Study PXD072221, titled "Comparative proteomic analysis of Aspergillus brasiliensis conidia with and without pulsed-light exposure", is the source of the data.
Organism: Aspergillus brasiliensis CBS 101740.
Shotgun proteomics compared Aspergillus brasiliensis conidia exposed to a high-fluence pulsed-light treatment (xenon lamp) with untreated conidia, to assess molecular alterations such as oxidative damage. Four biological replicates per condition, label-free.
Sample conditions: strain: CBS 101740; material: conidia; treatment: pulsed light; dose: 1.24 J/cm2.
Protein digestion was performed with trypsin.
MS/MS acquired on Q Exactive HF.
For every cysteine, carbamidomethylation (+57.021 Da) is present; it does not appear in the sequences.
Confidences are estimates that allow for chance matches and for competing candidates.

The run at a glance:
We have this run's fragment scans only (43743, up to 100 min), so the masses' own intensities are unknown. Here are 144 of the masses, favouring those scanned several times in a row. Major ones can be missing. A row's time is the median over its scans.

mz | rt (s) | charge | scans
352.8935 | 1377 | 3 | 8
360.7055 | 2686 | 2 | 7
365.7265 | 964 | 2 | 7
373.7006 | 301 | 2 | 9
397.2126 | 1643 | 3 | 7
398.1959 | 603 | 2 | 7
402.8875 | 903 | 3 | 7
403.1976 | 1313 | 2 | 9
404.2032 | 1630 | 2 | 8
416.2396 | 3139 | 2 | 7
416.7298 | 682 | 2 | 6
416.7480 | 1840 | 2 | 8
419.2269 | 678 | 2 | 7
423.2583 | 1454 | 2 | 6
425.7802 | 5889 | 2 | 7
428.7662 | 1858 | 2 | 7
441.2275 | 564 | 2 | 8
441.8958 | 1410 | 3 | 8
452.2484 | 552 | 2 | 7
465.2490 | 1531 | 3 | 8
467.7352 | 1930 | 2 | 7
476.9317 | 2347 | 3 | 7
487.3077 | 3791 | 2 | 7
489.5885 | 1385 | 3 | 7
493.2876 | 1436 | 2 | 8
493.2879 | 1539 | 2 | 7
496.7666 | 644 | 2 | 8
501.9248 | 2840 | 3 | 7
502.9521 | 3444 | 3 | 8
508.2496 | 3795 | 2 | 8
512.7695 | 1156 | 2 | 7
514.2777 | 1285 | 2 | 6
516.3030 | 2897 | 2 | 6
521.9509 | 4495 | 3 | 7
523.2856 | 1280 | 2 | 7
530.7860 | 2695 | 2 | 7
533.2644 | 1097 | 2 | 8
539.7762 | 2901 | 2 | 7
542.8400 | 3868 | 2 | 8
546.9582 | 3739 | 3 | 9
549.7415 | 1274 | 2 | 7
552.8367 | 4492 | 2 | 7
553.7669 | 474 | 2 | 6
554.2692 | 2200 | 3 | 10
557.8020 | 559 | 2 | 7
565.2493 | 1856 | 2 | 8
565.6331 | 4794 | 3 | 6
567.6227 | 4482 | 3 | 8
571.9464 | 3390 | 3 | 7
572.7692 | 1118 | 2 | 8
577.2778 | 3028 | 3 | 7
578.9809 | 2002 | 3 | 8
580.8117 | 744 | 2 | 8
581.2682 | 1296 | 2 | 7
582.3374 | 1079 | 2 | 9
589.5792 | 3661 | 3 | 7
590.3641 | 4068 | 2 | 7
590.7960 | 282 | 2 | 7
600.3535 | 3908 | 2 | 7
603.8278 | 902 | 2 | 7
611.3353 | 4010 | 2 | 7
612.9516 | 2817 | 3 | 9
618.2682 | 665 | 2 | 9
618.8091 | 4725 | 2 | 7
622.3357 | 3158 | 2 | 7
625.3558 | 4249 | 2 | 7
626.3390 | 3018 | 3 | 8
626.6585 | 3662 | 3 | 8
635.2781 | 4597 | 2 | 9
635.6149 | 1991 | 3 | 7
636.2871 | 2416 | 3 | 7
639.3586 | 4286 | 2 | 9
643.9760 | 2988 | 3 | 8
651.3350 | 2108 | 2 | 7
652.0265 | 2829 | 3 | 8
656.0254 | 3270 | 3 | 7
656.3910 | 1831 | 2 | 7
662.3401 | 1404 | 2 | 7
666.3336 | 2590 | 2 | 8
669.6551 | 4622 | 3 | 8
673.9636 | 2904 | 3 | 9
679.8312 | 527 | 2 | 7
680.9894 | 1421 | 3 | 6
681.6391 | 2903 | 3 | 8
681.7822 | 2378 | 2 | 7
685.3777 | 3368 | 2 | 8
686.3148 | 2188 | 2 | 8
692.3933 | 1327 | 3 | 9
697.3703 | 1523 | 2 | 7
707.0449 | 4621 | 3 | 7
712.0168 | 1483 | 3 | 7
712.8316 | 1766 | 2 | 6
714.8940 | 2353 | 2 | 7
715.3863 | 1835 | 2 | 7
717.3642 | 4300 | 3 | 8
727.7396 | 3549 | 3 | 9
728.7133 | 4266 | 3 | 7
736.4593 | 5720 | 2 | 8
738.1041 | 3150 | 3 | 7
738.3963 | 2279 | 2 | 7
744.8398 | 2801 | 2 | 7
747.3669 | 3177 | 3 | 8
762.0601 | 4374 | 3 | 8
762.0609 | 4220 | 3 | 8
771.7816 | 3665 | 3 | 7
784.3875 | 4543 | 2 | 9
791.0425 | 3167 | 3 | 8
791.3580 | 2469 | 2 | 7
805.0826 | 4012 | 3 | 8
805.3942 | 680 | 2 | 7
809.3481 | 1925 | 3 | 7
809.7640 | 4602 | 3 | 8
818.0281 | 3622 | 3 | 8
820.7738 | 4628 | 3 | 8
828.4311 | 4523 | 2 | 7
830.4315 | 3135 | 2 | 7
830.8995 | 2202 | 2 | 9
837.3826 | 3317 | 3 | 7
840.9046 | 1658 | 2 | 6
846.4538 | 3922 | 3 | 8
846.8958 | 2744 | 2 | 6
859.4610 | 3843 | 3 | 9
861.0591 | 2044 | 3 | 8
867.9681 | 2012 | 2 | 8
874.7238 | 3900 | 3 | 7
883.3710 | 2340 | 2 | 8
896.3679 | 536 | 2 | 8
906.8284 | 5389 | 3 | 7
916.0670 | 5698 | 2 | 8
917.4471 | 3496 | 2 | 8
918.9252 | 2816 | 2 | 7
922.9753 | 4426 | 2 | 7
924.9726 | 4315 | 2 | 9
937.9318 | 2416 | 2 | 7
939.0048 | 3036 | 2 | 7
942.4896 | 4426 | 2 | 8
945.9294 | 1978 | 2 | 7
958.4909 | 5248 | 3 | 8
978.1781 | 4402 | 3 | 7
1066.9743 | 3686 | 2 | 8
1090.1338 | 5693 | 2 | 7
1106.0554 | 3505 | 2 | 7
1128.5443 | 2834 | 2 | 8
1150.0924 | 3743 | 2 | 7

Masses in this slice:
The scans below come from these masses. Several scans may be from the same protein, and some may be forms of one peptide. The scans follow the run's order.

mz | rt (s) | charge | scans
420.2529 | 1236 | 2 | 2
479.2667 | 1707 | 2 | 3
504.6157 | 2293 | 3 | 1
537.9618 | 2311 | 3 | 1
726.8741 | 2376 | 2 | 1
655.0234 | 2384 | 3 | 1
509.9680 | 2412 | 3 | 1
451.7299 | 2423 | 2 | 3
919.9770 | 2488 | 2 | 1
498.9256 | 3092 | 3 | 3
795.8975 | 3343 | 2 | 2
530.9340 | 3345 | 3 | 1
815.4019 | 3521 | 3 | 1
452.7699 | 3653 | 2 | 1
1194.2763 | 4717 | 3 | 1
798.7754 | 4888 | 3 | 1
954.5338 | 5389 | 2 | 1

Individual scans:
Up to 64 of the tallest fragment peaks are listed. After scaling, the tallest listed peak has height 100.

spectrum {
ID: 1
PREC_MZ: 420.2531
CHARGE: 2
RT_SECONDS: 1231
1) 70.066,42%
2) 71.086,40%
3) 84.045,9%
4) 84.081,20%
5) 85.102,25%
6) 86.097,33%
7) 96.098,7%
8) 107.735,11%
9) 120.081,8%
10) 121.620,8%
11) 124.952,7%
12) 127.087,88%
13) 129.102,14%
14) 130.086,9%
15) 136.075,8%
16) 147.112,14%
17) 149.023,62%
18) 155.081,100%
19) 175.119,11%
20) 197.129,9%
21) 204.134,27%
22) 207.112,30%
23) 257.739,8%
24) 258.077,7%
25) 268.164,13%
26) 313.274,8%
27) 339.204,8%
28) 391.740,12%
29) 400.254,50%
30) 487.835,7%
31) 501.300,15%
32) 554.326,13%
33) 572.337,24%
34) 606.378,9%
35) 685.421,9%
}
Putative peptide: GPLATPVGK (secure)
Source protein: Isocitrate dehydrogenase [NAD] subunit 2, mitochondrial (ASPBRDRAFT_511333, A0A1L9UPW0)
Ions assigned: 147.112 (y1), 204.134 (y2), 400.254 (y4), 501.300 (y5), 572.337 (y6), 685.421 (y7), 391.740 (y8++), 155.081 (b2), 268.164 (b3), 339.204 (b4), 129.102 (y1-H2O), 130.086 (y1-NH3), 554.326 (y6-H2O), 127.087 (a2), 197.129 (int. PV), 70.066 (imm(P)), 84.081 (imm(K-NH3)), 86.097 (imm(L/I))

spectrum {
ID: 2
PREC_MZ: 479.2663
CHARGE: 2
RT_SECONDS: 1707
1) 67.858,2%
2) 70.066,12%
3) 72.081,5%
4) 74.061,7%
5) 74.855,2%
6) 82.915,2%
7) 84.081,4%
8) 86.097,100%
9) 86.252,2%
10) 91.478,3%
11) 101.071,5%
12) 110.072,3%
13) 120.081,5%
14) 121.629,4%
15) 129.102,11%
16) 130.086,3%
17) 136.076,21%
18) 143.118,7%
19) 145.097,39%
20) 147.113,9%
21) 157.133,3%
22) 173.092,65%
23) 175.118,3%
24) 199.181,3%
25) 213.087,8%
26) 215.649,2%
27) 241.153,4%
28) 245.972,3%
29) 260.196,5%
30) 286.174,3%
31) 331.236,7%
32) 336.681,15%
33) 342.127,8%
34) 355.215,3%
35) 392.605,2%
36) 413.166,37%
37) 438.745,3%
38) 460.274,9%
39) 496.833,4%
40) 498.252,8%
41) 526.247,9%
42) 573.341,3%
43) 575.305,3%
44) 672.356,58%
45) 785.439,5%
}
Putative peptide: TAIPDEAIK (secure)
Source protein: Isocitrate dehydrogenase [NAD] subunit 2, mitochondrial (ASPBRDRAFT_511333, A0A1L9UPW0)
Ions assigned: 147.113 (y1), 260.196 (y2), 331.236 (y3), 460.274 (y4), 575.305 (y5), 672.356 (y6), 336.681 (y6++), 785.439 (y7), 173.092 (b2), 286.174 (b3), 498.252 (b5), 129.102 (y1-H2O), 130.086 (y1-NH3), 74.061 (a1), 145.097 (a2), 213.087 (int. PD), 342.127 (int. PDE), 413.166 (int. PDEA), 526.247 (int. PDEAI), 70.066 (imm(P)), 84.081 (imm(K-NH3)), 86.097 (imm(L/I))

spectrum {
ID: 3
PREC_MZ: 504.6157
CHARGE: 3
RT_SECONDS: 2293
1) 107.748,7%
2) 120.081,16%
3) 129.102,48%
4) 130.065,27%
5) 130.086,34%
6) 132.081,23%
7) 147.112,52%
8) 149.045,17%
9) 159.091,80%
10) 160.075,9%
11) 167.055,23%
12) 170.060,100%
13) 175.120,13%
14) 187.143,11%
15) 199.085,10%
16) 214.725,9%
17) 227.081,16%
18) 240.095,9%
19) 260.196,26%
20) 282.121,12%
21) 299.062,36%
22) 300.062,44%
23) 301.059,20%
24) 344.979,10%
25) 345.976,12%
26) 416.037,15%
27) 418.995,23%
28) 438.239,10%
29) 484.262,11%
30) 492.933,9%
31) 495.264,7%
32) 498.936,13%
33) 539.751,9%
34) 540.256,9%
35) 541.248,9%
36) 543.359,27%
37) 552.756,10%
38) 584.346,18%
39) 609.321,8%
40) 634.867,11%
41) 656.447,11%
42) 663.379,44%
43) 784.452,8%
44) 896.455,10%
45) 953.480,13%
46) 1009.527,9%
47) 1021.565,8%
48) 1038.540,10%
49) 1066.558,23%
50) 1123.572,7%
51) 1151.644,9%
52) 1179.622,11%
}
Putative peptide: WGTGAVRPEQGLLK (secure)
Source protein: 3-isopropylmalate dehydrogenase (ASPBRDRAFT_39306, A0A1L9URB3)
Ions assigned: 147.112 (y1), 260.196 (y2), 187.143 (y3++), 784.452 (y7), 584.346 (y11++), 634.867 (y12++), 663.379 (y13++), 129.102 (y1-H2O), 130.086 (y1-NH3), 498.936 (precursor-NH3+++), 159.091 (imm(W))

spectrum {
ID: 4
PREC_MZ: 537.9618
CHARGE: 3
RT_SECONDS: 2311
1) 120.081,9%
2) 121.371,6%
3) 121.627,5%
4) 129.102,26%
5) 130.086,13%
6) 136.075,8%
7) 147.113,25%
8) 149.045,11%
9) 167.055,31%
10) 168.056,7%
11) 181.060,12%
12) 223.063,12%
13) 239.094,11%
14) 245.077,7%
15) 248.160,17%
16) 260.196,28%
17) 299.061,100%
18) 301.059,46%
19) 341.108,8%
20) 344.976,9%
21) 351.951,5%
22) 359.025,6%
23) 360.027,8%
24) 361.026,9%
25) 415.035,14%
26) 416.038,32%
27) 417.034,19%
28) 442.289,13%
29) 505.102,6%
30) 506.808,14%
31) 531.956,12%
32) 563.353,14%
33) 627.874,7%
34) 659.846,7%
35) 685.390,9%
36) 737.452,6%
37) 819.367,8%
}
Putative peptide: QNDEIEIRPGLVTK (secure)
Source protein: Eukaryotic translation initiation factor 2 subunit gamma (ASPBRDRAFT_66284, A0A1L9UHY7)
Ions assigned: 147.113 (y1), 248.160 (y2), 442.289 (y8++), 506.808 (y9++), 563.353 (y10++), 627.874 (y11++), 685.390 (y12++), 129.102 (y1-H2O), 130.086 (y1-NH3), 341.108 (b3-NH3), 531.956 (precursor-H2O+++)

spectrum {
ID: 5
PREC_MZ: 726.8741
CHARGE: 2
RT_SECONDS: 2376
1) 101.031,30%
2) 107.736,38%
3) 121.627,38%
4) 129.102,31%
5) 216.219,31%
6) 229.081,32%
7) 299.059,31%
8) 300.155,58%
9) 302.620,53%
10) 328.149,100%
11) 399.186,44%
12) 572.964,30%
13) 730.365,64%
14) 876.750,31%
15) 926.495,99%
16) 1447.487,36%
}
Putative peptide: (ac)-ADVAQPVPAESQAK (probable)
Source protein: Translation machinery-associated protein 22 (ASPBRDRAFT_49297, A0A1L9U2T3)
Ions assigned: 730.365 (y7), 926.495 (y9), 229.081 (b2), 328.149 (b3), 399.186 (b4), 129.102 (y1-H2O), 300.155 (a3)

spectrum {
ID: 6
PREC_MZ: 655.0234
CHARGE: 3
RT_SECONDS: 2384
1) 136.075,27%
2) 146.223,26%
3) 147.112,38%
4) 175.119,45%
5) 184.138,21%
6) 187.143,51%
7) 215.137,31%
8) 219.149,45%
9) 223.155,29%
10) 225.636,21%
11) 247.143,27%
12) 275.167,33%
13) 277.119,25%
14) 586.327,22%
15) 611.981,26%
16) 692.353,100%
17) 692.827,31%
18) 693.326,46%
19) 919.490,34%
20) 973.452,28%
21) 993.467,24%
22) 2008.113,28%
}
Putative peptide: LTKNEVLM(ox)VNIGSTATGAK (probable)
Source protein: Eukaryotic translation initiation factor 2 subunit gamma (ASPBRDRAFT_66284, A0A1L9UHY7)
Ions assigned: 147.112 (y1), 275.167 (y3), 692.353 (y8), 919.490 (y10), 215.137 (b2), 586.327 (b5), 187.143 (a2)

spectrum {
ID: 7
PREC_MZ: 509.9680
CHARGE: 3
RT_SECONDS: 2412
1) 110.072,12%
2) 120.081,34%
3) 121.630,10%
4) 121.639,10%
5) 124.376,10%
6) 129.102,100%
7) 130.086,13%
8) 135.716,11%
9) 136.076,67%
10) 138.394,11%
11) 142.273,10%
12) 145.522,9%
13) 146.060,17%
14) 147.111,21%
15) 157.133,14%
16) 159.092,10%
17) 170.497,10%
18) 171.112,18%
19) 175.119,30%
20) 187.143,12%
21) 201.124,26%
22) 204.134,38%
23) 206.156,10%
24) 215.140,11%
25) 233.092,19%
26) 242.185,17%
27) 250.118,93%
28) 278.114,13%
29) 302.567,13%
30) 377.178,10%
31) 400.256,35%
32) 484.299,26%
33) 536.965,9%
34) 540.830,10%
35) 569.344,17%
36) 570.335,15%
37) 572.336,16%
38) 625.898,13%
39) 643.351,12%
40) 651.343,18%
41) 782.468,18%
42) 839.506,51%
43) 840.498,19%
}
Compared with scan 1, the neutral mass is about 688.39 Da heavier. Shared peaks include that scan's y1, y2, y4 and y6.
Putative peptide: NYVALKGPLATPVGK (secure)
Source protein: Isocitrate dehydrogenase [NAD] subunit 2, mitochondrial (ASPBRDRAFT_511333, A0A1L9UPW0)
Ions assigned: 147.111 (y1), 204.134 (y2), 400.256 (y4), 572.336 (y6), 782.468 (y8), 839.506 (y9), 484.299 (y10++), 625.898 (y13++), 278.114 (b2), 377.178 (b3), 129.102 (y1-H2O), 130.086 (y1-NH3), 250.118 (a2), 171.112 (int. VA), 242.185 (int. LK), 136.076 (imm(Y))

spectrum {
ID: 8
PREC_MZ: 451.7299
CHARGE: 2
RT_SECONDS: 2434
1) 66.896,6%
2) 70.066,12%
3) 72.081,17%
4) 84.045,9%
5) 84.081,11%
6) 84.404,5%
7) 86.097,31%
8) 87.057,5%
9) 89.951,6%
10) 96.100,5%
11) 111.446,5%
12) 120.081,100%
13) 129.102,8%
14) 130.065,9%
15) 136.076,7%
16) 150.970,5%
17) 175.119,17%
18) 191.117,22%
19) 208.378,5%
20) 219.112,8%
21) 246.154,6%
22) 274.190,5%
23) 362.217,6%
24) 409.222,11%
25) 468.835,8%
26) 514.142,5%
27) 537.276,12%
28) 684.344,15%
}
Putative peptide: FAFQYAR (secure)
Source protein: Isocitrate dehydrogenase [NAD] subunit 2, mitochondrial (ASPBRDRAFT_511333, A0A1L9UPW0)
Ions assigned: 175.119 (y1), 246.154 (y2), 409.222 (y3), 537.276 (y4), 684.344 (y5), 219.112 (b2), 191.117 (a2), 84.045 (imm(Q-NH3)), 120.081 (imm(F)), 136.076 (imm(Y))

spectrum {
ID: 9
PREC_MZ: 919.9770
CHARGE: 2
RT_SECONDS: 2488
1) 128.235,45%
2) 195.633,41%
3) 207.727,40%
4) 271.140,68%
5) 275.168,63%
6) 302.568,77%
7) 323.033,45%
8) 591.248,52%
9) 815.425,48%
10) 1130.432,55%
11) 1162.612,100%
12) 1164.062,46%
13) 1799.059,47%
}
Putative peptide: VNGIYEPIHGSAPDIAGK picked at isotope +1 (uncertain)
Source protein: 3-isopropylmalate dehydrogenase (ASPBRDRAFT_39306, A0A1L9URB3), if the peptide is right
Ions assigned: 275.168 (y3), 815.425 (y9), 1162.612 (y12), 271.140 (b3)

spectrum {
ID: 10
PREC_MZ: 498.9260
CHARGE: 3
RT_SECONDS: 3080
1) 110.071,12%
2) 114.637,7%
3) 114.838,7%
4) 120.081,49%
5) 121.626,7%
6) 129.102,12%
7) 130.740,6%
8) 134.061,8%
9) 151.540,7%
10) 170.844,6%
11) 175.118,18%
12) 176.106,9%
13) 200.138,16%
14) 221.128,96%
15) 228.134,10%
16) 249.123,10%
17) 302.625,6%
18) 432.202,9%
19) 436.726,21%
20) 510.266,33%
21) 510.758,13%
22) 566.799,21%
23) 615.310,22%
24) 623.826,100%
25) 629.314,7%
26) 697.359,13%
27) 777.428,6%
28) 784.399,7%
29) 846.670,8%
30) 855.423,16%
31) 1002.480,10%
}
Putative peptide: TFNLFANVRPCR (secure)
Source protein: Isocitrate dehydrogenase [NAD] subunit 2, mitochondrial (ASPBRDRAFT_511333, A0A1L9UPW0)
Ions assigned: 175.118 (y1), 432.202 (y3), 436.726 (y7++), 510.266 (y8++), 566.799 (y9++), 623.826 (y10++), 697.359 (y11++), 249.123 (b2), 855.423 (y7-NH3), 1002.480 (y8-NH3), 615.310 (y10-NH3++), 221.128 (a2), 200.138 (int. NL-CO), 228.134 (int. NL), 120.081 (imm(F))

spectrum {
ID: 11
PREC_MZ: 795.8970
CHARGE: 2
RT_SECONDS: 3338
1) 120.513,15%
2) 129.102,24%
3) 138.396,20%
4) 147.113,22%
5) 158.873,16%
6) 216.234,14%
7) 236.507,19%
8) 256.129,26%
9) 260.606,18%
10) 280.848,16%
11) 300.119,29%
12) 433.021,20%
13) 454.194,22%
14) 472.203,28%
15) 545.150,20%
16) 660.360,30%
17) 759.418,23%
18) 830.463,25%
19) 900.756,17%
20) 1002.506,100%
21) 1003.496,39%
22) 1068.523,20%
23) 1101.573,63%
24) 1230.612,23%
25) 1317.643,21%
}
Putative peptide: ATTSEVGDAVAAELEK (secure)
Source protein: 3-isopropylmalate dehydrogenase (ASPBRDRAFT_39306, A0A1L9URB3)
Ions assigned: 147.113 (y1), 660.360 (y6), 759.418 (y7), 830.463 (y8), 1002.506 (y10), 1101.573 (y11), 1230.612 (y12), 1317.643 (y13), 129.102 (y1-H2O), 256.129 (b3-H2O), 472.203 (b5-H2O)

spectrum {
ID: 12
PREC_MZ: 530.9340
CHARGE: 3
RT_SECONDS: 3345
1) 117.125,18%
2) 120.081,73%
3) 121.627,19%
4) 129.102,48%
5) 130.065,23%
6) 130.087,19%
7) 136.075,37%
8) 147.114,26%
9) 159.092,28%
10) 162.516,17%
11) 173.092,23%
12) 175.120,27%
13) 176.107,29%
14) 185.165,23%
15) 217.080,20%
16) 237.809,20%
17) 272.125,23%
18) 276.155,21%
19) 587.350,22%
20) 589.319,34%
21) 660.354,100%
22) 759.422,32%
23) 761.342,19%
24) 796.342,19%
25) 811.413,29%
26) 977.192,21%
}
The same neutral mass as scan 11, in a different charge state and at about the same time. Shared peaks include scan 11's y1, y6 and y7.
Putative peptide: ATTSEVGDAVAAELEK (probable)
Source protein: 3-isopropylmalate dehydrogenase (ASPBRDRAFT_39306, A0A1L9URB3)
Ions assigned: 147.114 (y1), 276.155 (y2), 589.319 (y5), 660.354 (y6), 759.422 (y7), 173.092 (b2), 129.102 (y1-H2O), 130.087 (y1-NH3), 272.125 (int. VGD)

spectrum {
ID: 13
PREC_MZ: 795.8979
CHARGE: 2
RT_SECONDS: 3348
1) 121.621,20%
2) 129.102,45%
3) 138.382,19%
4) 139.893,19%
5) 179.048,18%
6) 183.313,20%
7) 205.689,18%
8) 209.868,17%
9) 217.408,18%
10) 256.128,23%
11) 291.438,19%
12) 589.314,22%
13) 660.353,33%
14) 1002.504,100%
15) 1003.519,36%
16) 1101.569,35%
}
The same precursor as scan 11 and at about the same time. Recurring here: that scan's y6, y10 and y11.
Putative peptide: ATTSEVGDAVAAELEK (probable)
Source protein: 3-isopropylmalate dehydrogenase (ASPBRDRAFT_39306, A0A1L9URB3)
Ions assigned: 589.314 (y5), 660.353 (y6), 1002.504 (y10), 1101.569 (y11), 129.102 (y1-H2O), 256.128 (b3-H2O)

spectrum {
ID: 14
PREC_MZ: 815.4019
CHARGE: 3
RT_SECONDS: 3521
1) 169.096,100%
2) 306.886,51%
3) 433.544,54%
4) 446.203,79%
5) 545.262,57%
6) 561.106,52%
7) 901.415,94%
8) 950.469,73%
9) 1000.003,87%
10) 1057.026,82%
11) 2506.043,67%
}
Putative peptide: PAYNVVVFAGDHCGPEVTAEAIK (uncertain)
Source protein: 3-isopropylmalate dehydrogenase (ASPBRDRAFT_39306, A0A1L9URB3), if the peptide is right
Ions assigned: 950.469 (y18++), 1000.003 (y19++), 1057.026 (y20++), 169.096 (b2), 446.203 (b4), 545.262 (b5)

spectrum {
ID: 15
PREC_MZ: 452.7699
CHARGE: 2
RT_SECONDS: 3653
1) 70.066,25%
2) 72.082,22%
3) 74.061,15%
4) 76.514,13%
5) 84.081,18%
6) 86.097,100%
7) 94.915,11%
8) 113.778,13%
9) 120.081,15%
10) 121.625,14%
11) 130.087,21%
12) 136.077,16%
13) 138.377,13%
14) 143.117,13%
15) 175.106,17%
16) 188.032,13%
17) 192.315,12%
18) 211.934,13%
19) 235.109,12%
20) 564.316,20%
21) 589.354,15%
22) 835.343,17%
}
Putative peptide: no reliable match

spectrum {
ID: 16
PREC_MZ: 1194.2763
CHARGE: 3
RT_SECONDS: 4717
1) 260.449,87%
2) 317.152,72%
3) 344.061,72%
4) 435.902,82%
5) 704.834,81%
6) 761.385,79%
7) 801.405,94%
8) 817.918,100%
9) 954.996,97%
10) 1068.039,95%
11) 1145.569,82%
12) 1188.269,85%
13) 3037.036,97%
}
Putative peptide: SRDDITLNLQDHLLGGASIDATGSPLTDEALTAAK picked at isotope +1 (uncertain)
Source protein: 3-isopropylmalate dehydrogenase (ASPBRDRAFT_39306, A0A1L9URB3), if the peptide is right
Ions assigned: 801.405 (b7), 704.834 (b12++), 761.385 (b13++), 817.918 (b14++), 1068.039 (b20++), 1145.569 (b22-NH3++), 1188.269 (precursor-NH3+++)

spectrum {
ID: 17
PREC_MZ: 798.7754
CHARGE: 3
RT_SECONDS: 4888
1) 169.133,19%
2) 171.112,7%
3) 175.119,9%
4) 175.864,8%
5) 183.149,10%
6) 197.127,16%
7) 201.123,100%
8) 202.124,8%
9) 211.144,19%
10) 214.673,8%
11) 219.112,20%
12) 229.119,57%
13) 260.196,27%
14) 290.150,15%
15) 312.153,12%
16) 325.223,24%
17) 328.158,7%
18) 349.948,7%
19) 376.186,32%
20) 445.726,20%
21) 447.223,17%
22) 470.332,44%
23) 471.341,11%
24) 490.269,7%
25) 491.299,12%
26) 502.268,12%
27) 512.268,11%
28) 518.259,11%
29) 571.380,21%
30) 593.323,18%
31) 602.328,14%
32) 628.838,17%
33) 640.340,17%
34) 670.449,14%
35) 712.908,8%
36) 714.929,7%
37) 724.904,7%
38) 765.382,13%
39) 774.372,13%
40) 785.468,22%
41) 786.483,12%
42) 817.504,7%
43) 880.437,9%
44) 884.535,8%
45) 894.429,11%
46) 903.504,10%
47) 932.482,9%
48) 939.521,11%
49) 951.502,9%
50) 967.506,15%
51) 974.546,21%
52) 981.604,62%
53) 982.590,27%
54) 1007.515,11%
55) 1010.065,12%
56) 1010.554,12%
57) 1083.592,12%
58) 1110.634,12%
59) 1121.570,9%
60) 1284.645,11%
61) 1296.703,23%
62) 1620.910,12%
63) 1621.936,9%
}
Putative peptide: DIFAAANAPVKWEPVDVTPILK (secure)
Source protein: Isocitrate dehydrogenase [NAD] subunit 2, mitochondrial (ASPBRDRAFT_511333, A0A1L9UPW0)
Ions assigned: 260.196 (y2), 470.332 (y4), 571.380 (y5), 670.449 (y6), 785.468 (y7), 884.535 (y8), 981.604 (y9), 491.299 (y9++), 1110.634 (y10), 1296.703 (y11), 712.908 (y12++), 1620.910 (y14), 903.504 (y16++), 974.546 (y18++), 1010.065 (y19++), 1083.592 (y20++), 229.119 (b2), 376.186 (b3), 447.223 (b4), 518.259 (b5), 774.372 (b8), 640.340 (y11-NH3++), 201.123 (a2), 169.133 (int. PV-CO), 183.149 (int. PI-CO), 197.127 (int. PV), 211.144 (int. PI), 219.112 (int. FA), 290.150 (int. FAA), 312.153 (int. PVD), 325.223 (int. PVK), 328.158 (int. AAAN), 512.268 (int. PVDVT), 202.124 (a2 isotope)

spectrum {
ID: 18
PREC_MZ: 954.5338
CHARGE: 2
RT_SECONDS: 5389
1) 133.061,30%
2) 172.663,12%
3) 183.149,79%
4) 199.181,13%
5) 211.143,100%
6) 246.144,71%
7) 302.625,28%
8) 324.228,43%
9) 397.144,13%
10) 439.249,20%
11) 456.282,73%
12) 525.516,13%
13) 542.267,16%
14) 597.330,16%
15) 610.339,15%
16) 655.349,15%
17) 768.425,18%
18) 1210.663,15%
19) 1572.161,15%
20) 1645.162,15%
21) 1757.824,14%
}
Putative peptide: LIGWANIVAGNTLEPILN (probable)
Source protein: Eukaryotic translation initiation factor 2 subunit gamma (ASPBRDRAFT_66284, A0A1L9UHY7)
Ions assigned: 133.061 (y1), 246.144 (y2), 456.282 (y4), 655.349 (b6), 768.425 (b7), 1210.663 (b12), 439.249 (y4-NH3), 199.181 (a2), 183.149 (int. PI-CO), 211.143 (int. PI), 324.228 (int. PIL)

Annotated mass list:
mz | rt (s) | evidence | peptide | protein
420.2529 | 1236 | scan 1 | GPLATPVGK | Isocitrate dehydrogenase [NAD] subunit 2, mitochondrial (A0A1L9UPW0)
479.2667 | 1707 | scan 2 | TAIPDEAIK | Isocitrate dehydrogenase [NAD] subunit 2, mitochondrial (A0A1L9UPW0)
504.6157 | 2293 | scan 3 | WGTGAVRPEQGLLK | 3-isopropylmalate dehydrogenase (A0A1L9URB3)
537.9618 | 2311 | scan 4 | QNDEIEIRPGLVTK | Eukaryotic translation initiation factor 2 subunit gamma (A0A1L9UHY7)
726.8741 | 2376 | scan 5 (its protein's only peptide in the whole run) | (ac)-ADVAQPVPAESQAK | Translation machinery-associated protein 22 (A0A1L9U2T3) (rests on one peptide)
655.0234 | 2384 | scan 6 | LTKNEVLM(ox)VNIGSTATGAK | Eukaryotic translation initiation factor 2 subunit gamma (A0A1L9UHY7)
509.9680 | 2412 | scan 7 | NYVALKGPLATPVGK | Isocitrate dehydrogenase [NAD] subunit 2, mitochondrial (A0A1L9UPW0)
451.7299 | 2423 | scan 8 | FAFQYAR | Isocitrate dehydrogenase [NAD] subunit 2, mitochondrial (A0A1L9UPW0)
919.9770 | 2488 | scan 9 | VNGIYEPIHGSAPDIAGK picked at isotope +1 (uncertain) | 3-isopropylmalate dehydrogenase (A0A1L9URB3), if the peptide is right
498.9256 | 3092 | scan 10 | TFNLFANVRPCR | Isocitrate dehydrogenase [NAD] subunit 2, mitochondrial (A0A1L9UPW0)
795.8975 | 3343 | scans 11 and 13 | ATTSEVGDAVAAELEK | 3-isopropylmalate dehydrogenase (A0A1L9URB3)
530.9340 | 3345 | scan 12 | ATTSEVGDAVAAELEK | 3-isopropylmalate dehydrogenase (A0A1L9URB3)
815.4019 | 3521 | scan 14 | PAYNVVVFAGDHCGPEVTAEAIK (uncertain) | 3-isopropylmalate dehydrogenase (A0A1L9URB3), if the peptide is right
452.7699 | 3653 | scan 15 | unlabelled | -
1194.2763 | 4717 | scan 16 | SRDDITLNLQDHLLGGASIDATGSPLTDEALTAAK picked at isotope +1 (uncertain) | 3-isopropylmalate dehydrogenase (A0A1L9URB3), if the peptide is right
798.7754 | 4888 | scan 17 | DIFAAANAPVKWEPVDVTPILK | Isocitrate dehydrogenase [NAD] subunit 2, mitochondrial (A0A1L9UPW0)
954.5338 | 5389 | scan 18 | LIGWANIVAGNTLEPILN | Eukaryotic translation initiation factor 2 subunit gamma (A0A1L9UHY7)

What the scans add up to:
- Scans 1, 2, 7, 8, 10 and 17: 6 peptides of Isocitrate dehydrogenase [NAD] subunit 2, mitochondrial (ASPBRDRAFT_511333, A0A1L9UPW0). These scans cover residues 75-96, 100-108, 113-127, 139-150 and 204-210 of its 385 residues.
- Scans 3, 11, 12 and 13: 2 peptides of 3-isopropylmalate dehydrogenase (ASPBRDRAFT_39306, A0A1L9URB3). These scans cover residues 81-94 and 347-362 of its 365 residues. Scans 9, 14 and 16 may belong here too.
- Scans 4, 6 and 18: 3 peptides of Eukaryotic translation initiation factor 2 subunit gamma (ASPBRDRAFT_66284, A0A1L9UHY7). These scans cover residues 334-347, 441-459 and 496-513 of its 513 residues.